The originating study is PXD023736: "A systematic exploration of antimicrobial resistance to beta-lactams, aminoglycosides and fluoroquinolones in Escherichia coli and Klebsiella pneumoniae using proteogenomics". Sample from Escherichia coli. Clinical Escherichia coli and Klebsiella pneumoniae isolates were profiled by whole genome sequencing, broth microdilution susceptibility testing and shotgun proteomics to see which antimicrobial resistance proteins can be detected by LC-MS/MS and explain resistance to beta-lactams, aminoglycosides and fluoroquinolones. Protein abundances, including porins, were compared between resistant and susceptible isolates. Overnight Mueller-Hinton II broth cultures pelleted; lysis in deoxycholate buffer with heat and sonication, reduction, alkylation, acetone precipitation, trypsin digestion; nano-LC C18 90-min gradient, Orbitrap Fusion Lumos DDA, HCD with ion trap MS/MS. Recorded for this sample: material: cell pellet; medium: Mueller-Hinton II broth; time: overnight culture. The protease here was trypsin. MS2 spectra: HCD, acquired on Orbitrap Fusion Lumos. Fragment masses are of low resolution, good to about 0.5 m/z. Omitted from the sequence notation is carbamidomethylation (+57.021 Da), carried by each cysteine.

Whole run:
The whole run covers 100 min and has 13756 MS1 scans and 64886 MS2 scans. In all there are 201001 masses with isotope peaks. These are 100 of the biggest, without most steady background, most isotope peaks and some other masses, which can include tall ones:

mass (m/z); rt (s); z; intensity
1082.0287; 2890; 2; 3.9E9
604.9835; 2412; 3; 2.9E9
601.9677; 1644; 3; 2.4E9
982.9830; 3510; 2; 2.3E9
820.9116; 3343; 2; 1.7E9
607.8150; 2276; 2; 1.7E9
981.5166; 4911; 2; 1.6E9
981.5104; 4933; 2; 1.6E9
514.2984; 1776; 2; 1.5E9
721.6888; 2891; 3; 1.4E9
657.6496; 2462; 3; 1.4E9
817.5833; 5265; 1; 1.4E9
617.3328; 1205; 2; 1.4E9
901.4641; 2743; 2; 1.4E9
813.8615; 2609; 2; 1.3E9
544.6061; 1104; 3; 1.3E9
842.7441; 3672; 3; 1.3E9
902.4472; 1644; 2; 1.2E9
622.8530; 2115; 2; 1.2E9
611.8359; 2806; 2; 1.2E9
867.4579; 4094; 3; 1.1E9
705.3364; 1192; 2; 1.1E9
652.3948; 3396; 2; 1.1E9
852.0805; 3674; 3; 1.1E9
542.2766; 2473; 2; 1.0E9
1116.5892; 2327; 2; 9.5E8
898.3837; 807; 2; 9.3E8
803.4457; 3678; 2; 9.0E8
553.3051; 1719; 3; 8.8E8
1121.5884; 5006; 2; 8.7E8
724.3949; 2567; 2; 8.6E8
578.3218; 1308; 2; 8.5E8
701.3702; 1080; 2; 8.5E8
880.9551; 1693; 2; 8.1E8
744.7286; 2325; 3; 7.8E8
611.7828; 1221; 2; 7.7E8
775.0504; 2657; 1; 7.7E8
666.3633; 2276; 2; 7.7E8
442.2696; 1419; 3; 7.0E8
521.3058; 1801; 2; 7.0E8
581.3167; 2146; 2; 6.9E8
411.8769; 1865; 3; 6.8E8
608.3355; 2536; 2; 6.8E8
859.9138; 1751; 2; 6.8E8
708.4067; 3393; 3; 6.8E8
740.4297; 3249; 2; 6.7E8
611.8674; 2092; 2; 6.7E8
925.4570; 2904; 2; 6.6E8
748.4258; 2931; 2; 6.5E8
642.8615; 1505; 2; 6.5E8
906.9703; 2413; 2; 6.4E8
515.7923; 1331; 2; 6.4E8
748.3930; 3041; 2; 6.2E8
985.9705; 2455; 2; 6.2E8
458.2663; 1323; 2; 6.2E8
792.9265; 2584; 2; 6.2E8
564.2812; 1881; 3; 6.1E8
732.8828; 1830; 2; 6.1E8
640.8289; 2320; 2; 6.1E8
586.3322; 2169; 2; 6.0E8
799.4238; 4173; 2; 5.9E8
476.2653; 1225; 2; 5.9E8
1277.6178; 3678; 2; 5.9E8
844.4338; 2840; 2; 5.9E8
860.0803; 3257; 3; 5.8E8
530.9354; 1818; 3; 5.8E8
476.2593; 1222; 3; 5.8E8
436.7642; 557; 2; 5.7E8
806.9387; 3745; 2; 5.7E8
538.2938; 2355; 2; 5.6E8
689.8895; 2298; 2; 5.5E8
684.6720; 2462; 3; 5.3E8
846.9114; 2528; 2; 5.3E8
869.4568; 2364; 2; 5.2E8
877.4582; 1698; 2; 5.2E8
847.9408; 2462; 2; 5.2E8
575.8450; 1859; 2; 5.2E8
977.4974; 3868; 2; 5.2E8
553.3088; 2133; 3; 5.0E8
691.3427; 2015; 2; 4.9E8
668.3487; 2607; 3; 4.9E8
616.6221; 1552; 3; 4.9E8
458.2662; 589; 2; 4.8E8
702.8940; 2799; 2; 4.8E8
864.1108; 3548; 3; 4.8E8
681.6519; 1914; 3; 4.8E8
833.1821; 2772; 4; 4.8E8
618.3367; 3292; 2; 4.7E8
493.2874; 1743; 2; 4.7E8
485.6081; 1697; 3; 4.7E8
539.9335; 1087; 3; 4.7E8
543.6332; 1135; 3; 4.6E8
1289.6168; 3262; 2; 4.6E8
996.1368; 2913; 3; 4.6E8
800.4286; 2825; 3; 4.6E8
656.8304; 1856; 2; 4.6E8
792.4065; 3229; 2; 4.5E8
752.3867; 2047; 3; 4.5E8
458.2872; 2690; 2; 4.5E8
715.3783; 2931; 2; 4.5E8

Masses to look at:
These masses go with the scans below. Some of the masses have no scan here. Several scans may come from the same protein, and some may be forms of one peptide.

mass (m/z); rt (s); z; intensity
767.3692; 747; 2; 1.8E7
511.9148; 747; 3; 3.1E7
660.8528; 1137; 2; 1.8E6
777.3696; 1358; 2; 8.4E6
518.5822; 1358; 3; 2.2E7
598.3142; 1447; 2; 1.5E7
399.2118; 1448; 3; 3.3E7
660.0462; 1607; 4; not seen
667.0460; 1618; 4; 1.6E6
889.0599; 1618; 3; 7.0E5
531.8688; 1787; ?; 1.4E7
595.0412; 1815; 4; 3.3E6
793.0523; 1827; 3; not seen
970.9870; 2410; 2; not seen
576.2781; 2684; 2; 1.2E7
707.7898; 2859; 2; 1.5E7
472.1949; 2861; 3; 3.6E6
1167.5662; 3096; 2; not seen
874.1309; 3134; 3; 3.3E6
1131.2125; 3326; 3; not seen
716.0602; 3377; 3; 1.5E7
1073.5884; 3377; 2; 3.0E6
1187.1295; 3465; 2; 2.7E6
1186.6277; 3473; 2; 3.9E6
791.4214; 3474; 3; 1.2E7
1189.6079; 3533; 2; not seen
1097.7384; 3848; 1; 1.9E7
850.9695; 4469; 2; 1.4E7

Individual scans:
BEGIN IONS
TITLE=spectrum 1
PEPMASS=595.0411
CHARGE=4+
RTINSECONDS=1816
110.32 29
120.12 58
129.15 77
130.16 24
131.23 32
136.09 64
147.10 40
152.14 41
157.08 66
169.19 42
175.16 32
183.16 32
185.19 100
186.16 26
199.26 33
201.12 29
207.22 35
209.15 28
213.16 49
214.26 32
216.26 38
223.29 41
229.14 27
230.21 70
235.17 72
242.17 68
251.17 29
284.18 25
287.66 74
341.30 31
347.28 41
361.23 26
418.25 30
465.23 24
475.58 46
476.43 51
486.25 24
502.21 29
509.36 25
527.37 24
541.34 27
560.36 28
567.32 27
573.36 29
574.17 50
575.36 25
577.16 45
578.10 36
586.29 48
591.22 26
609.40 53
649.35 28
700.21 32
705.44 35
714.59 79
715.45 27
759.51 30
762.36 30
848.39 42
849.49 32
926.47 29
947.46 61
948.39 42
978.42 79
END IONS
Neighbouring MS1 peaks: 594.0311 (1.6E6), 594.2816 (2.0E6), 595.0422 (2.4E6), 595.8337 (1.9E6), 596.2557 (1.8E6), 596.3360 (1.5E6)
Labelled peaks:
* 147.10 = y1+
* 926.47 = y8+
* 609.40 = y10++
* 714.59 = y12++
* 251.17 = b2+
* 230.21 = b4++
* 574.17 = b5+
* 287.66 = b5++
* 361.23 = b6++
* 418.25 = b7++
* 649.35 = b16+++
* 129.15 = y1-H2O+
* 223.29 = a2+
* 120.12 = F immonium
* 575.36 = b5+ isotope
Best match: HIAHDFNDPLTW(+3.99)SHNRVEGK (0.85)
Source protein: Chaperone protein HtpG (htpG, P0A6Z5)

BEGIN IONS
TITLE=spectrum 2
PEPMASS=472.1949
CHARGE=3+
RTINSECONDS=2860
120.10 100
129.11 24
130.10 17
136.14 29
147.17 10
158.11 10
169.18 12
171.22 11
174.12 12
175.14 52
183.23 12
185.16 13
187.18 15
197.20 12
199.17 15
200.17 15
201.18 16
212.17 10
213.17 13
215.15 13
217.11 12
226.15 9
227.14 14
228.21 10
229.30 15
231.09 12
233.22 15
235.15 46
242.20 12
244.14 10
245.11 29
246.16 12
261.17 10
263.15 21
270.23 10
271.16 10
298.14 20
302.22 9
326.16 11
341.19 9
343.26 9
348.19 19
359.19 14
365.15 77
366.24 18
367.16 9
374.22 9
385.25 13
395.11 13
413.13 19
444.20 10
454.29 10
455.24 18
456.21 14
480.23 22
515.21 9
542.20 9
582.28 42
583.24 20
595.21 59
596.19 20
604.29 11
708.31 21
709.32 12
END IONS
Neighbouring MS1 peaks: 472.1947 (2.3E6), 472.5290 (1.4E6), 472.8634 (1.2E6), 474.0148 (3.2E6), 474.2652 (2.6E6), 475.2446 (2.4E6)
Labelled peaks:
* 175.14 = y1+
* 365.15 = y2+
* 480.23 = y3+
* 595.21 = y4+
* 708.31 = y5+
* 158.11 = y1-NH3+
* 348.19 = y2-NH3+
* 413.13 = b4-H2O+
* 120.10 = F immonium
* 366.24 = y2+ isotope
* 596.19 = y4+ isotope
* 709.32 = y5+ isotope
Best match: EGEDEFLDDW(+3.99)R (0.90)
Source protein: Chaperone protein HtpG (htpG, P0A6Z5)

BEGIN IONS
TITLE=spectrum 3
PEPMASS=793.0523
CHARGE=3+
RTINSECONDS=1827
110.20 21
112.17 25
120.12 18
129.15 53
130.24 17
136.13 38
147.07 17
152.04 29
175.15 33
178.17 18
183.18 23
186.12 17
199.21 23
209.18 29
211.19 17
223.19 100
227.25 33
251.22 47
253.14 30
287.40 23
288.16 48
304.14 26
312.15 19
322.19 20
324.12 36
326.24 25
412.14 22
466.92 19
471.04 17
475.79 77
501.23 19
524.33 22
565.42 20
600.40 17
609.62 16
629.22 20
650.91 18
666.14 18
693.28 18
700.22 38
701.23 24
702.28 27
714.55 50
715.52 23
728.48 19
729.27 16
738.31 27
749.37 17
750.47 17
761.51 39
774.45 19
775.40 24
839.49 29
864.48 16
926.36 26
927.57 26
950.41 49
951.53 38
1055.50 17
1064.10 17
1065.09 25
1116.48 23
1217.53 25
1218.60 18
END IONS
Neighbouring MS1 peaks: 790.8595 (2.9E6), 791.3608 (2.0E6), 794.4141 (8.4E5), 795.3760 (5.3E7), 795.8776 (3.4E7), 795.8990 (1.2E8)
Same neutral mass as scan 1, in a different charge state and at about the same time. Shared peaks include scan 1's b2+, y1+, y8+, y10++ and y12++.
Labelled peaks:
* 147.07 = y1+
* 702.28 = y6+
* 839.49 = y7+
* 926.36 = y8+
* 1116.48 = y9+
* 1217.53 = y10+
* 609.62 = y10++
* 666.14 = y11++
* 714.55 = y12++
* 1064.10 = y18++
* 251.22 = b2+
* 322.19 = b3+
* 950.41 = b8+
* 475.79 = b8++
* 524.33 = b9++
* 129.15 = y1-H2O+
* 186.12 = y2-H2O+
* 304.14 = b3-H2O+
* 223.19 = a2+
* 693.28 = a6+
* 120.12 = F immonium
* 951.53 = b8+ isotope
* 1218.60 = y10+ isotope
Best match: HIAHDFNDPLTW(+3.99)SHNRVEGK (0.90)
Source protein: Chaperone protein HtpG (htpG, P0A6Z5)

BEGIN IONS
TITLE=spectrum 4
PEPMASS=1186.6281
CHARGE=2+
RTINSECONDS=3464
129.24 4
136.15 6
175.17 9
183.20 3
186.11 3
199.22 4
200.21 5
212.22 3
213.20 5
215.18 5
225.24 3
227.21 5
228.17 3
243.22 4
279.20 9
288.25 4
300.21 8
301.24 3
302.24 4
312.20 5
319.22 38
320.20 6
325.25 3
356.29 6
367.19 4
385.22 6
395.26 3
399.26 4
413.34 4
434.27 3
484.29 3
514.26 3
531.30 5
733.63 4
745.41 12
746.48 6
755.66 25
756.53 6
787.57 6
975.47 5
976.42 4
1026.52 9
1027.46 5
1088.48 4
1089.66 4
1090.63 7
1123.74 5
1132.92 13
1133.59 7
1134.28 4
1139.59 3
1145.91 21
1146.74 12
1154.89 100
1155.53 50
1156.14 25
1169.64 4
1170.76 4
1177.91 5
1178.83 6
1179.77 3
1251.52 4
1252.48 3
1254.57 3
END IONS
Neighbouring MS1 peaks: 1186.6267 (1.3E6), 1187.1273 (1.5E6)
Labelled peaks:
* 175.17 = y1+
* 319.22 = y3+
* 434.27 = y4+
* 745.41 = y7+
* 1090.63 = y10+
* 787.57 = y14++
* 243.22 = b2+
* 300.21 = b3+
* 413.34 = b4+
* 1169.64 = b11+
* 302.24 = y3-NH3+
* 975.47 = y9-H2O+
* 225.24 = b2-H2O+
* 395.26 = b4-H2O+
* 385.22 = a4+
* 484.29 = a5+
* 746.48 = y7+ isotope
* 1170.76 = b11+ isotope
Best match: ELGLVATDTLRLPM(+15.99)TPITDSGR (0.90)
Source protein: 4-hydroxy-tetrahydrodipicolinate synthase (dapA, P63944)

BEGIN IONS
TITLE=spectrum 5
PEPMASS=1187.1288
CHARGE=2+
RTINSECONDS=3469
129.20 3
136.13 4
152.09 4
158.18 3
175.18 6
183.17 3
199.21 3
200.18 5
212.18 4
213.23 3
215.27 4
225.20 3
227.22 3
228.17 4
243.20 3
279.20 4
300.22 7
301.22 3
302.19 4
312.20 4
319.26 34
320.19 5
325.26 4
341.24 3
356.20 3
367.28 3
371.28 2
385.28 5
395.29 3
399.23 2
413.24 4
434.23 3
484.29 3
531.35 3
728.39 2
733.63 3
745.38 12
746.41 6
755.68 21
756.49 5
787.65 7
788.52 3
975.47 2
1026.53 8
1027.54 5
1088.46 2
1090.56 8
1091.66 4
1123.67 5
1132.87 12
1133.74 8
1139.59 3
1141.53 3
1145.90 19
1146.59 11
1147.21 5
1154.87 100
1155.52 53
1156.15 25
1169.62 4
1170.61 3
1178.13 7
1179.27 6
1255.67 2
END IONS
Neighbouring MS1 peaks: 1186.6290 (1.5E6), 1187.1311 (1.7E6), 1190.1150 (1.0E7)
Labelled peaks:
* 175.18 = y1+
* 319.26 = y3+
* 434.23 = y4+
* 745.38 = y7+
* 1090.56 = y10+
* 243.20 = b2+
* 300.22 = b3+
* 413.24 = b4+
* 1169.62 = b11+
* 158.18 = y1-NH3+
* 302.19 = y3-NH3+
* 975.47 = y9-H2O+
* 225.20 = b2-H2O+
* 395.29 = b4-H2O+
* 385.28 = a4+
* 484.29 = a5+
* 746.41 = y7+ isotope
* 1091.66 = y10+ isotope
* 1170.61 = b11+ isotope
Best match: ELGLVATDTLRLPM(+15.99)TPITDSGR selected as M+1 (0.90)
Source protein: 4-hydroxy-tetrahydrodipicolinate synthase (dapA, P63944)

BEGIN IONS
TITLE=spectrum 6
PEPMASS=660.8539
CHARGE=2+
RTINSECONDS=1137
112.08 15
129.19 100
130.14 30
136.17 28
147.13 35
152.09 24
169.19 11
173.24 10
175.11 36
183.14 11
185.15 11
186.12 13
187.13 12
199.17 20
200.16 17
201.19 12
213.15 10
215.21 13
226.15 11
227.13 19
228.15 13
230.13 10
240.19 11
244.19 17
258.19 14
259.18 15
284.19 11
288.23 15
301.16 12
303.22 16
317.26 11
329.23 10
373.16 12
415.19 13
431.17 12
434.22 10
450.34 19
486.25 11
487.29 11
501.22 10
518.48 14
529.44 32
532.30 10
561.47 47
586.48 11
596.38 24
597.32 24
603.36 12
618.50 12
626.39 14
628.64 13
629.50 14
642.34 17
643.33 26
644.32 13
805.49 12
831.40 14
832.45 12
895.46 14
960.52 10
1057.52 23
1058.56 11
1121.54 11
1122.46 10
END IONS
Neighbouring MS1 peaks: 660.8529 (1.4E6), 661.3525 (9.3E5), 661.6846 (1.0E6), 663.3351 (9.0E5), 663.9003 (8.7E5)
Labelled peaks:
* 147.13 = y1+
* 303.22 = y3+
* 450.34 = y4+
* 895.46 = y8+
* 1121.54 = y10+
* 561.47 = y10++
* 200.16 = b2+
* 129.19 = y1-H2O+
* 183.14 = b2-NH3+
* 1057.52 = b10-H2O+
* 529.44 = b10-H2O++
Best match: KAPEGM(+15.99)QIFGVK (0.99)
Source protein: DNA repair protein RadA (radA, P24554)

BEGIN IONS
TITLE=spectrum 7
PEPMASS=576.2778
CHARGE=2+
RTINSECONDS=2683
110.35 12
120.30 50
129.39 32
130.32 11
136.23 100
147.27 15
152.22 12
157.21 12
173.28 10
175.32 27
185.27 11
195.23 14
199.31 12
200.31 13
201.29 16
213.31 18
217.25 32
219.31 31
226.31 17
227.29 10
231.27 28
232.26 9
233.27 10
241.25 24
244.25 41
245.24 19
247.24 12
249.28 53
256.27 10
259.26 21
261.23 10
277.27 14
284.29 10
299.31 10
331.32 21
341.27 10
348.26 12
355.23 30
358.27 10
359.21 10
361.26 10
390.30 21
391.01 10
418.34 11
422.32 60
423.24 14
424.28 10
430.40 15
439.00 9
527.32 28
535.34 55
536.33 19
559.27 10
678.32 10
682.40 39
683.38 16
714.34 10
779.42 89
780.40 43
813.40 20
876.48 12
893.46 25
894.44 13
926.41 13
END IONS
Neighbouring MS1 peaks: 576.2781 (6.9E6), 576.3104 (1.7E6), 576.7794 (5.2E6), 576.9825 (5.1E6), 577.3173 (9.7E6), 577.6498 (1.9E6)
Labelled peaks:
* 422.32 = y3+
* 535.34 = y4+
* 682.40 = y5+
* 779.42 = y6+
* 390.30 = y6++
* 893.46 = y7+
* 259.26 = b2+
* 876.48 = y7-NH3+
* 355.23 = b3-H2O+
* 120.30 = F immonium
* 423.24 = y3+ isotope
* 536.33 = y4+ isotope
* 683.38 = y5+ isotope
* 780.40 = y6+ isotope
* 894.44 = y7+ isotope
Best match: EENPFLGW(+3.99)R (0.85)
Source protein: Phosphoenolpyruvate-protein phosphotransferase (ptsI, P08839)

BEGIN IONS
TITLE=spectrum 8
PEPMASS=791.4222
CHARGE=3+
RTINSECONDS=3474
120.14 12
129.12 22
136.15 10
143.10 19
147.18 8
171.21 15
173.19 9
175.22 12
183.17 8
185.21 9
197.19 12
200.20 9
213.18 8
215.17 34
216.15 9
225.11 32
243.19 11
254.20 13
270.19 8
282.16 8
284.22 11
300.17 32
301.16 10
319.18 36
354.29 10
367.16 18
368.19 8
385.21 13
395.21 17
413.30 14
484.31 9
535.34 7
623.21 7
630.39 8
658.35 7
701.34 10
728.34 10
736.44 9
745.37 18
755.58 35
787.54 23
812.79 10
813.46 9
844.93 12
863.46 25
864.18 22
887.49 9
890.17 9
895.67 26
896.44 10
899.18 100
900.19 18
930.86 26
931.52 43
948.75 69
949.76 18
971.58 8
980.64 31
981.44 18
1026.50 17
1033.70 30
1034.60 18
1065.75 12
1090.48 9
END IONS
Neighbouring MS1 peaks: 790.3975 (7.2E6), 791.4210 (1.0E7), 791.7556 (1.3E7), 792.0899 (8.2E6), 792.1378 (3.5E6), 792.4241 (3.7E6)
The same neutral mass as scan 4, at another charge and at about the same time. Recurring here: scan 4's b2+, b3+, b4+, y1+, y3+, y7+, y10+ and y14++.
Labelled peaks:
* 175.22 = y1+
* 319.18 = y3+
* 535.34 = y5+
* 745.37 = y7+
* 1090.48 = y10+
* 787.54 = y14++
* 844.93 = y15++
* 895.67 = y16++
* 930.86 = y17++
* 980.64 = y18++
* 1065.75 = y20++
* 243.19 = b2+
* 300.17 = b3+
* 413.30 = b4+
* 863.46 = b16++
* 630.39 = y6-H2O+
* 971.58 = y18-H2O++
* 225.11 = b2-H2O+
* 282.16 = b3-H2O+
* 395.21 = b4-H2O+
* 215.17 = a2+
Best match: ELGLVATDTLRLPM(+15.99)TPITDSGR (0.99)
Source protein: 4-hydroxy-tetrahydrodipicolinate synthase (dapA, P63944)

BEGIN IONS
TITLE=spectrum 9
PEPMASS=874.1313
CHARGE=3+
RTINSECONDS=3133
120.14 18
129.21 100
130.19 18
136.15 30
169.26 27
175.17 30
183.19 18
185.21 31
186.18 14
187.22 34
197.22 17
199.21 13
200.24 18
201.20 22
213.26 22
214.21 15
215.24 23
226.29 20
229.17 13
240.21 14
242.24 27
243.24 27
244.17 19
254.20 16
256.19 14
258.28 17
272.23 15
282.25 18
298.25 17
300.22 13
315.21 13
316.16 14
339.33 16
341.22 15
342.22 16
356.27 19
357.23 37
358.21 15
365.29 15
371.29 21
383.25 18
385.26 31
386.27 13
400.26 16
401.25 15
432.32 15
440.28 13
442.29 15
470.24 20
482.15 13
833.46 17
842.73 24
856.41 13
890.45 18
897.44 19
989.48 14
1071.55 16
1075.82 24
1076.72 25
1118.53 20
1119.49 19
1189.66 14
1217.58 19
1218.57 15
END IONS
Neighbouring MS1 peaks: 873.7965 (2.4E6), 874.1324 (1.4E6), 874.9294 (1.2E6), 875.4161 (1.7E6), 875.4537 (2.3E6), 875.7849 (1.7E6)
Labelled peaks:
* 175.17 = y1+
* 432.32 = y4+
* 890.45 = y8+
* 989.48 = y9+
* 1118.53 = y10+
* 1217.58 = y11+
* 1075.82 = y20++
* 1189.66 = y22++
* 242.24 = b2+
* 357.23 = b3+
* 470.24 = b4+
* 256.19 = y2-H2O+
* 442.29 = a4+
* 1218.57 = y11+ isotope
Best match: LKDLPAITLDGHQVEVCANIGTVR selected as M+1 (0.65) or LKDLPAITLDGHQ(+0.98)VEVCANIGTVR (0.20)
Source protein: Phosphoenolpyruvate-protein phosphotransferase (ptsI, P08839)

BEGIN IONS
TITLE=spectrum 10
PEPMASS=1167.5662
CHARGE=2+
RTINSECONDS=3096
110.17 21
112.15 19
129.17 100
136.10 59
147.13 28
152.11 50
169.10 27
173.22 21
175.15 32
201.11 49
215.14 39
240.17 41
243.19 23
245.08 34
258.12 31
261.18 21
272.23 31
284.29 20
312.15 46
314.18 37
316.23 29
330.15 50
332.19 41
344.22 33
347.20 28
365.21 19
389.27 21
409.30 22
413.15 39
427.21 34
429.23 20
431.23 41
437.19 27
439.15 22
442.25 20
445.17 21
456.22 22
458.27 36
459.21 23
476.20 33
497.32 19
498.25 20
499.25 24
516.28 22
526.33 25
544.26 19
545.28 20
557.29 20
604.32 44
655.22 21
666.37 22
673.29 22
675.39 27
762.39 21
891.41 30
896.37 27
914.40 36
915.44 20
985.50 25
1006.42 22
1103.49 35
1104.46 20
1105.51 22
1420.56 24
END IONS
Labelled peaks:
* 147.13 = y1+
* 347.20 = y3+
* 476.20 = y4+
* 604.32 = y5+
* 675.39 = y6+
* 762.39 = y7+
* 891.41 = y8+
* 1006.42 = y9+
* 1105.51 = y10+
* 1420.56 = y13+
* 215.14 = b2+
* 344.22 = b3+
* 431.23 = b4+
* 544.26 = b5+
* 673.29 = b6+
* 914.40 = b8+
* 985.50 = b9+
* 129.17 = y1-H2O+
* 413.15 = b4-H2O+
* 526.33 = b5-H2O+
* 655.22 = b6-H2O+
* 896.37 = b8-H2O+
* 316.23 = a3+
* 516.28 = a5+
* 915.44 = b8+ isotope
Best match: VDESLEKLADEVDESAKEAEK (0.99)
Source protein: Chaperone protein HtpG (htpG, P0A6Z5)

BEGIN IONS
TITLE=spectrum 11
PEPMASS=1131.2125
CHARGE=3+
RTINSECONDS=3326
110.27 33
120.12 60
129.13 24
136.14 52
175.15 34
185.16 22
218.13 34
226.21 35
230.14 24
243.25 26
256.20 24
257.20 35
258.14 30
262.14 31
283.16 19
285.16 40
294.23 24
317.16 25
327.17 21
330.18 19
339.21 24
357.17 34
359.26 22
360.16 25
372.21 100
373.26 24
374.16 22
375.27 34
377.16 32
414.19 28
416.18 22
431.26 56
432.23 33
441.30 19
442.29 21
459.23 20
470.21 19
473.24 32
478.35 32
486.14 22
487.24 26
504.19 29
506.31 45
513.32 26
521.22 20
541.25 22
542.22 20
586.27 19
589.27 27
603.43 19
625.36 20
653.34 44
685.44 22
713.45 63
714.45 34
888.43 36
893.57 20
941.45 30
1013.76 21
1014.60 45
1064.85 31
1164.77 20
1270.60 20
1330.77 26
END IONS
Labelled peaks:
* 294.23 = y2+
* 431.26 = y3+
* 893.57 = y7+
* 1014.60 = y16++
* 1064.85 = y17++
* 262.14 = b2+
* 377.16 = b3+
* 521.22 = b5+
* 129.13 = y1-H2O+
* 414.19 = y3-NH3+
* 359.26 = b3-H2O+
* 360.16 = b3-NH3+
* 504.19 = b5-NH3+
* 110.27 = H immonium
* 120.12 = F immonium
* 136.14 = Y immonium
Best match: FNDSGIVGCLTVTPYYNRPSQEGLYQ(+0.98)HFK (0.30) or FNDSGIVGCLTVTPYYNRPSQEGLYQHFK selected as M+1 (0.25) or FNDSGIVGCLTVTPYYN(+0.98)RPSQEGLYQHFK (0.15) or FNDSGIVGCLTVTPYYNRPSQ(+0.98)EGLYQHFK (0.05)
Source protein: 4-hydroxy-tetrahydrodipicolinate synthase (dapA, P63944), if the peptide is right

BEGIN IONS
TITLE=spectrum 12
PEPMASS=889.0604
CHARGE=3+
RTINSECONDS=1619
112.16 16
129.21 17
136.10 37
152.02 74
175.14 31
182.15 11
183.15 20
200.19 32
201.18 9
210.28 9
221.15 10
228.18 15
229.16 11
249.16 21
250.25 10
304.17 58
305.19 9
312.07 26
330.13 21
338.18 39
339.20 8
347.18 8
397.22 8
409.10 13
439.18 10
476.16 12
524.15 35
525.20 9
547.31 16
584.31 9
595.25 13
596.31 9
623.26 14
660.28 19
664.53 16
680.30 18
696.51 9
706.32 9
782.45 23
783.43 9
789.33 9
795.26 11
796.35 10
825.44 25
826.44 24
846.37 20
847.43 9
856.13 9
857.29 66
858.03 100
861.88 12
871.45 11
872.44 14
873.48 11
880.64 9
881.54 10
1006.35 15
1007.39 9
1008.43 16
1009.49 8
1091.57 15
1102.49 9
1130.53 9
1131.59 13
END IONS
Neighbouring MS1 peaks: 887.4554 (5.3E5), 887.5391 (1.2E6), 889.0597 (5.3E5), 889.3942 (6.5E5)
Labelled peaks:
* 175.14 = y1+
* 304.17 = y2+
* 210.28 = y3++
* 476.16 = y4+
* 547.31 = y5+
* 660.28 = y6+
* 789.33 = y7+
* 846.37 = y8+
* 1006.35 = y9+
* 858.03 = y15++
* 228.18 = b2+
* 1008.43 = b10+
* 439.18 = b4-NH3+
* 200.19 = a2+
* 847.43 = y8+ isotope
* 1007.39 = y9+ isotope
* 1009.49 = b10+ isotope
Best match: QVIDASHAEGKW(+31.99)TGM(+15.99)CGELAGDER (0.85)
Source protein: Phosphoenolpyruvate-protein phosphotransferase (ptsI, P08839)

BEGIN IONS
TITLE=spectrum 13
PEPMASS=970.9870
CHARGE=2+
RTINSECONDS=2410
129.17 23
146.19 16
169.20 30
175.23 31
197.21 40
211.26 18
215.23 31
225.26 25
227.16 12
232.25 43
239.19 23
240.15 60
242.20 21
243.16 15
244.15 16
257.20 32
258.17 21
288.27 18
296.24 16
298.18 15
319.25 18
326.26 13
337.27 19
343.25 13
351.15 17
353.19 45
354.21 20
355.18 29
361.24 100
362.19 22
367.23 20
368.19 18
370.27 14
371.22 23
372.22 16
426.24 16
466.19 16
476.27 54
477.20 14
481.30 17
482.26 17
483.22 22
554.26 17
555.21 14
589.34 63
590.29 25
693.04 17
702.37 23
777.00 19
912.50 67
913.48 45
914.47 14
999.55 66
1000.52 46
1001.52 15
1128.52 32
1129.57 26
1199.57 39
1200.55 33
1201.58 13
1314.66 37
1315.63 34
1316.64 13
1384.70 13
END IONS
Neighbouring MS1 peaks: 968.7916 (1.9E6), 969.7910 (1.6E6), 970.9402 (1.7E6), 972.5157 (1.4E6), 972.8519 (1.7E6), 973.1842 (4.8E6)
Labelled peaks:
* 175.23 = y1+
* 232.25 = y2+
* 361.24 = y3+
* 476.27 = y4+
* 589.34 = y5+
* 702.37 = y6+
* 912.50 = y8+
* 999.55 = y9+
* 1128.52 = y10+
* 1199.57 = y11+
* 1314.66 = y12+
* 371.22 = b3+
* 225.26 = b2-H2O+
* 353.19 = b3-H2O+
* 481.30 = b4-H2O+
* 482.26 = b4-NH3+
* 215.23 = a2+
* 343.25 = a3+
* 362.19 = y3+ isotope
* 477.20 = y4+ isotope
* 590.29 = y5+ isotope
* 913.48 = y8+ isotope
* 1000.52 = y9+ isotope
* 1129.57 = y10+ isotope
* 1200.55 = y11+ isotope
* 1315.63 = y12+ isotope
Best match: ELQQQDAESPLIIDEGR (0.90)
Source protein: Transcriptional regulatory protein BaeR (baeR, P69228)

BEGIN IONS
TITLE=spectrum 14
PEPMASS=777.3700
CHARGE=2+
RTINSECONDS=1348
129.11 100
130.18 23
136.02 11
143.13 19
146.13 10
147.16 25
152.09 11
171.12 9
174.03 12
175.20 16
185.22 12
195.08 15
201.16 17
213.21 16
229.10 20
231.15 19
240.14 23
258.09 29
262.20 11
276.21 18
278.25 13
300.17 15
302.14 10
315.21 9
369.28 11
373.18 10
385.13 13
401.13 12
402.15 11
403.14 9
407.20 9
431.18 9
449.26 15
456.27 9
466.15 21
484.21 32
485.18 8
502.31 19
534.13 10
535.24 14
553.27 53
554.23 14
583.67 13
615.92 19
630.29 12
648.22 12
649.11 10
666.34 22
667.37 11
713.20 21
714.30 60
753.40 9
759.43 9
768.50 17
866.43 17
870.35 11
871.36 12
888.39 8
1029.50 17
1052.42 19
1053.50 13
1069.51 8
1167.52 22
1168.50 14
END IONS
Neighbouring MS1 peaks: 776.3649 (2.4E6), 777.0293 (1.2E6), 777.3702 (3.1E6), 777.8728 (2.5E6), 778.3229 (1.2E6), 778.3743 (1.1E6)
Labelled peaks:
* 147.16 = y1+
* 276.21 = y2+
* 466.15 = y3+
* 553.27 = y4+
* 666.34 = y5+
* 866.43 = y7+
* 1052.42 = y9+
* 1167.52 = y10+
* 502.31 = b4+
* 888.39 = b8+
* 129.11 = y1-H2O+
* 258.09 = y2-H2O+
* 449.26 = y3-NH3+
* 535.24 = y4-H2O+
* 369.28 = b3-H2O+
* 484.21 = b4-H2O+
* 870.35 = b8-H2O+
* 871.36 = b8-NH3+
* 231.15 = a2+
* 768.50 = precursor-H2O++
* 554.23 = y4+ isotope
* 667.37 = y5+ isotope
* 1053.50 = y9+ isotope
* 1168.50 = y10+ isotope
Best match: EEKDGETVISW(+3.99)EK (0.90)
Source protein: Chaperone protein HtpG (htpG, P0A6Z5)

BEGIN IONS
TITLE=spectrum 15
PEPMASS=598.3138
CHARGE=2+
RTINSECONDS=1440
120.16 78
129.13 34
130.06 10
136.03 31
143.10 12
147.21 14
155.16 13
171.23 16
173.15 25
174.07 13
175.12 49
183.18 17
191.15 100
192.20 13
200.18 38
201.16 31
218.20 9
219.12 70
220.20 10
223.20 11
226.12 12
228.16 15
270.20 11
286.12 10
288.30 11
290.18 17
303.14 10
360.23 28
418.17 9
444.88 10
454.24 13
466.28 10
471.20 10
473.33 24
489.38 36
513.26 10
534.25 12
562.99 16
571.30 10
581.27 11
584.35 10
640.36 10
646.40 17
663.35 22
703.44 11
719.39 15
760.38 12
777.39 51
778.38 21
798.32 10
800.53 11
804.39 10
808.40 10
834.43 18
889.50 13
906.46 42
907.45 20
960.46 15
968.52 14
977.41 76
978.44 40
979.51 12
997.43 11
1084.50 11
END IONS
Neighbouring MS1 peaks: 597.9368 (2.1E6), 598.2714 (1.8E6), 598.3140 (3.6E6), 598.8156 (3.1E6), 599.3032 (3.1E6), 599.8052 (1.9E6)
Labelled peaks:
* 175.12 = y1+
* 303.14 = y2+
* 360.23 = y3+
* 473.33 = y4+
* 663.35 = y5+
* 777.39 = y6+
* 906.46 = y7+
* 977.41 = y8+
* 489.38 = y8++
* 562.99 = y9++
* 219.12 = b2+
* 290.18 = b3+
* 646.40 = y5-NH3+
* 760.38 = y6-NH3+
* 889.50 = y7-NH3+
* 960.46 = y8-NH3+
* 191.15 = a2+
* 808.40 = a7+
* 120.16 = F immonium
* 778.38 = y6+ isotope
* 907.45 = y7+ isotope
* 978.44 = y8+ isotope
Best match: AFAENW(+3.99)LGKR (0.90)
Source protein: Succinate--CoA ligase [ADP-forming] subunit beta (sucC, P0A838)

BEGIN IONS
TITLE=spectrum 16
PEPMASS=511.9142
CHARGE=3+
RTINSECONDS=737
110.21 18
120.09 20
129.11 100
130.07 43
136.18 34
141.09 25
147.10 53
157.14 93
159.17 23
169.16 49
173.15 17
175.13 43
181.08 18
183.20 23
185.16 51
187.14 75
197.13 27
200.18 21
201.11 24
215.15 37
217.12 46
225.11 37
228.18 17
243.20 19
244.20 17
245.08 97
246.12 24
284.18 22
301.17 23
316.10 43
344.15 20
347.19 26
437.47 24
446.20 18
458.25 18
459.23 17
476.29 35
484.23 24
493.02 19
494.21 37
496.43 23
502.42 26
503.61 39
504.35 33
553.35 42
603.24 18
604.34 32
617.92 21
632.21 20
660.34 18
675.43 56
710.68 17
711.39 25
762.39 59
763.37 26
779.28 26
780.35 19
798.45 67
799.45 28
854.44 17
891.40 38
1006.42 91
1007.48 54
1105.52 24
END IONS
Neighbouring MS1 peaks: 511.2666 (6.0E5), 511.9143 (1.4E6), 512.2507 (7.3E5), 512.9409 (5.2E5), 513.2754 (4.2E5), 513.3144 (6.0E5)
Against scan 10, this peptide measures about 800.40 Da lighter. Shared peaks include that scan's y1+, y3+, y4+, y5+, y7+, y8+, y9+ and y10+. Shifted by that mass: that scan's b9+ to 185.16 (b2+ here).
Labelled peaks:
* 147.10 = y1+
* 347.19 = y3+
* 476.29 = y4+
* 604.34 = y5+
* 762.39 = y7+
* 891.40 = y8+
* 446.20 = y8++
* 1006.42 = y9+
* 503.61 = y9++
* 1105.52 = y10+
* 553.35 = y10++
* 617.92 = y11++
* 710.68 = y13++
* 185.16 = b2+
* 129.11 = y1-H2O+
* 458.25 = y4-H2O+
* 157.14 = a2+
* 675.43 = y6+ or y12++
* 763.37 = y7+ isotope
* 1007.48 = y9+ isotope
Best match: LADEVDESAKEAEK (0.99)
Source protein: Chaperone protein HtpG (htpG, P0A6Z5)

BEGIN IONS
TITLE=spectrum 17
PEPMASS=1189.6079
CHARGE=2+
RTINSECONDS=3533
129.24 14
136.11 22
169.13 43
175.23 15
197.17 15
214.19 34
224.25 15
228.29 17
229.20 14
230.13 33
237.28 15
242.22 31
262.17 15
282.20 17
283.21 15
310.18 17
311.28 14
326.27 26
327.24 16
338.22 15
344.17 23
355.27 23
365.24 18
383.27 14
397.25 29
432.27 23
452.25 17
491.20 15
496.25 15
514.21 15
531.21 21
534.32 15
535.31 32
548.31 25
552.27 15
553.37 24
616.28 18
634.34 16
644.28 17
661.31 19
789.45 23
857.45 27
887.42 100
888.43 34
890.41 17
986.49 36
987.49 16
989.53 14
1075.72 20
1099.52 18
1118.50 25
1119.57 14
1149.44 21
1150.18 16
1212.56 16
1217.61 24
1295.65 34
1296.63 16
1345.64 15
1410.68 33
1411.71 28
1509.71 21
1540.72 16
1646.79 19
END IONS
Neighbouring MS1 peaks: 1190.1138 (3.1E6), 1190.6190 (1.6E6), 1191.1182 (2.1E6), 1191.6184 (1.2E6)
Labelled peaks:
* 175.23 = y1+
* 432.27 = y4+
* 890.41 = y8+
* 989.53 = y9+
* 1118.50 = y10+
* 1217.61 = y11+
* 1345.64 = y12+
* 1075.72 = y20++
* 326.27 = b3+
* 397.25 = b4+
* 1119.57 = y10+ isotope
Best match: DLPAITLDGHQVEVCANIGTVR (0.90)
Source protein: Phosphoenolpyruvate-protein phosphotransferase (ptsI, P08839)

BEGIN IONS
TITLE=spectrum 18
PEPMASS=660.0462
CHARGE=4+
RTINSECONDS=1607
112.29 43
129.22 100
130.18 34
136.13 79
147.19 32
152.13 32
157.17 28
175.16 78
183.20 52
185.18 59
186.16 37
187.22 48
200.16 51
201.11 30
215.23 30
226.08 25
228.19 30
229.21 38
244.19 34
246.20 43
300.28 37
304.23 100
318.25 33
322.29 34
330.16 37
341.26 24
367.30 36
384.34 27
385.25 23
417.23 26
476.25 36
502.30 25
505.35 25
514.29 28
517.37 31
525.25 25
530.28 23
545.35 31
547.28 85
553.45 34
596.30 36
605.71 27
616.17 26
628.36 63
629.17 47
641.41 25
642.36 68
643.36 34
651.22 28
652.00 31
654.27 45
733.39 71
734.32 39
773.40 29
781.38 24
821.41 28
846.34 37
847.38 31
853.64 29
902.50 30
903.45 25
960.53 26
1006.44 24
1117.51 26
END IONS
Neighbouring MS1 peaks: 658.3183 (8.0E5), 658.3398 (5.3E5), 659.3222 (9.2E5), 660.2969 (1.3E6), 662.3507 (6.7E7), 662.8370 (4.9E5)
Labelled peaks:
* 175.16 = y1+
* 304.23 = y2+
* 476.25 = y4+
* 547.28 = y5+
* 846.34 = y8+
* 1006.44 = y9+
* 605.71 = y11++
* 228.19 = b2+
* 341.26 = b3+
* 157.17 = y1-H2O+
* 530.28 = y5-NH3+
* 596.30 = b6-H2O+
* 733.39 = b7-H2O+
* 200.16 = a2+
* 734.32 = b7-H2O+ isotope
Best match: QVIDASHAEGKW(+3.99)TGM(+15.99)CGELAGDER (0.30)
Source protein: Phosphoenolpyruvate-protein phosphotransferase (ptsI, P08839), if the peptide is right

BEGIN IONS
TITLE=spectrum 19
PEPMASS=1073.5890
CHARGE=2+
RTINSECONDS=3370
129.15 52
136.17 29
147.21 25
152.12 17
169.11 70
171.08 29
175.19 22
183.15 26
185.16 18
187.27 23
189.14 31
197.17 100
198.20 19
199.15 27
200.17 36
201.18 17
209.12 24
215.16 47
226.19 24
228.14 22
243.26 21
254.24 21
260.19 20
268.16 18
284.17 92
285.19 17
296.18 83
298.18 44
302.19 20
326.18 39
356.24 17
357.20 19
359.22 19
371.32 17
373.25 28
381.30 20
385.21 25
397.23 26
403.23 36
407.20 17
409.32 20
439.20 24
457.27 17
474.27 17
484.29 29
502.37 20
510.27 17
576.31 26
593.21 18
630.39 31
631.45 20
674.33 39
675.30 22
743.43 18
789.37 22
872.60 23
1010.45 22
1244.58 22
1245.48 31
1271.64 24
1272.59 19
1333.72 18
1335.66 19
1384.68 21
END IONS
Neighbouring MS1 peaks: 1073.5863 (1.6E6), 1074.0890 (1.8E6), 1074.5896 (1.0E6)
Labelled peaks:
* 147.21 = y1+
* 260.19 = y2+
* 373.25 = y3+
* 502.37 = y4+
* 630.39 = y5+
* 743.43 = y6+
* 1335.66 = y11+
* 189.14 = b2+
* 302.19 = b3+
* 403.23 = b4+
* 129.15 = y1-H2O+
* 356.24 = y3-NH3+
* 484.29 = y4-H2O+
* 171.08 = b2-H2O+
* 284.17 = b3-H2O+
* 385.21 = b4-H2O+
* 872.60 = y7+ or y15++
Best match: STLTPVVISNM(+15.99)DEIKELIK (0.99)
Source protein: PTS system glucose-specific EIIA component (crr, P69783)

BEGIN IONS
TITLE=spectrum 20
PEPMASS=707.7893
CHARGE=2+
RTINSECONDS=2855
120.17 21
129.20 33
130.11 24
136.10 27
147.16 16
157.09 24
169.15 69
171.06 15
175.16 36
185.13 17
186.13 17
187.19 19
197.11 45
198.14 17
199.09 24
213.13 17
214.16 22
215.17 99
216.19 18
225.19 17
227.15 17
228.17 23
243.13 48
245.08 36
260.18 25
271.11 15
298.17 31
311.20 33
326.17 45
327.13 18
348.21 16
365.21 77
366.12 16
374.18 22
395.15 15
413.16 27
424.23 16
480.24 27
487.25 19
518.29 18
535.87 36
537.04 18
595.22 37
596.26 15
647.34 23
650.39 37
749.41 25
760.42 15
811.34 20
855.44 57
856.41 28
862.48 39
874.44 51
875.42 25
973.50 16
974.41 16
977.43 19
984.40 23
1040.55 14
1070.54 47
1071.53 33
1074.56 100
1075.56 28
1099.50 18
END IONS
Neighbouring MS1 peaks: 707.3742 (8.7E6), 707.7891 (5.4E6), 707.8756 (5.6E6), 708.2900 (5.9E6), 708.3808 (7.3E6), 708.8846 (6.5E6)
Same neutral mass as scan 2, at another charge and at about the same time. Recurring here: that scan's y1+, y2+, y3+ and y4+.
Labelled peaks:
* 175.16 = y1+
* 365.21 = y2+
* 480.24 = y3+
* 595.22 = y4+
* 855.44 = y6+
* 984.40 = y7+
* 1099.50 = y8+
* 187.19 = b2+
* 157.09 = y1-H2O+
* 348.21 = y2-NH3+
* 169.15 = b2-H2O+
* 298.17 = b3-H2O+
* 413.16 = b4-H2O+
* 120.17 = F immonium
* 366.12 = y2+ isotope
* 596.26 = y4+ isotope
* 856.41 = y6+ isotope
Best match: EGEDEFLDDW(+3.99)R (0.90)
Source protein: Chaperone protein HtpG (htpG, P0A6Z5)

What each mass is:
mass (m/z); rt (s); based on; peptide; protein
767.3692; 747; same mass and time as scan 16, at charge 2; LADEVDESAKEAEK; htpG
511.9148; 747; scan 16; LADEVDESAKEAEK; htpG
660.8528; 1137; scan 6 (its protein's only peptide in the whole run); KAPEGM(+15.99)QIFGVK; radA (rests on one peptide)
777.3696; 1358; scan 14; EEKDGETVISW(+3.99)EK; htpG
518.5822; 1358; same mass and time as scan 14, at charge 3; EEKDGETVISW(+3.99)EK; htpG
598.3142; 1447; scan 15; AFAENW(+3.99)LGKR; sucC
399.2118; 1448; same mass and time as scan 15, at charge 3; AFAENW(+3.99)LGKR; sucC
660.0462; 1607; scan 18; QVIDASHAEGKW(+3.99)TGM(+15.99)CGELAGDER (only a guess); ptsI, if the peptide is right
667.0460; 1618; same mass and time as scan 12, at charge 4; QVIDASHAEGKW(+31.99)TGM(+15.99)CGELAGDER; ptsI
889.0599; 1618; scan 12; QVIDASHAEGKW(+31.99)TGM(+15.99)CGELAGDER; ptsI
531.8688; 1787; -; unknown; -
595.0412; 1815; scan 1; HIAHDFNDPLTW(+3.99)SHNRVEGK; htpG
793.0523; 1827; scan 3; HIAHDFNDPLTW(+3.99)SHNRVEGK; htpG
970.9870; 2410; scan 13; ELQQQDAESPLIIDEGR; baeR
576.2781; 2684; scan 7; EENPFLGW(+3.99)R; ptsI
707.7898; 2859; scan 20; EGEDEFLDDW(+3.99)R; htpG
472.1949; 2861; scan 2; EGEDEFLDDW(+3.99)R; htpG
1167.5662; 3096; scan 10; VDESLEKLADEVDESAKEAEK; htpG
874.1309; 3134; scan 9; LKDLPAITLDGHQVEVCANIGTVR selected as M+1 (uncertain); ptsI
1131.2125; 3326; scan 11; FNDSGIVGCLTVTPYYNRPSQEGLYQ(+0.98)HFK (only a guess); dapA, if the peptide is right
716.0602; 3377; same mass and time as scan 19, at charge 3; STLTPVVISNM(+15.99)DEIKELIK; crr
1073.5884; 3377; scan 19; STLTPVVISNM(+15.99)DEIKELIK; crr
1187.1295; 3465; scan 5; ELGLVATDTLRLPM(+15.99)TPITDSGR selected as M+1; dapA
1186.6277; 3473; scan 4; ELGLVATDTLRLPM(+15.99)TPITDSGR; dapA
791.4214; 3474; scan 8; ELGLVATDTLRLPM(+15.99)TPITDSGR; dapA
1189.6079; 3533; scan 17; DLPAITLDGHQVEVCANIGTVR; ptsI
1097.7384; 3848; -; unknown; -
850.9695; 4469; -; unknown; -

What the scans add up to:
- Scans 1, 2, 3, 10, 14, 16 and 20: 5 peptides of Chaperone protein HtpG (htpG, P0A6Z5). These scans cover residues 182-192, 214-226, 252-271 and 486-506 of its 624 residues.
- Scans 7, 9, 12 and 17: 4 peptides of Phosphoenolpyruvate-protein phosphotransferase (ptsI, P08839). These scans cover residues 256-279, 350-358 and 487-510 of its 575 residues. Scan 18 may belong here too.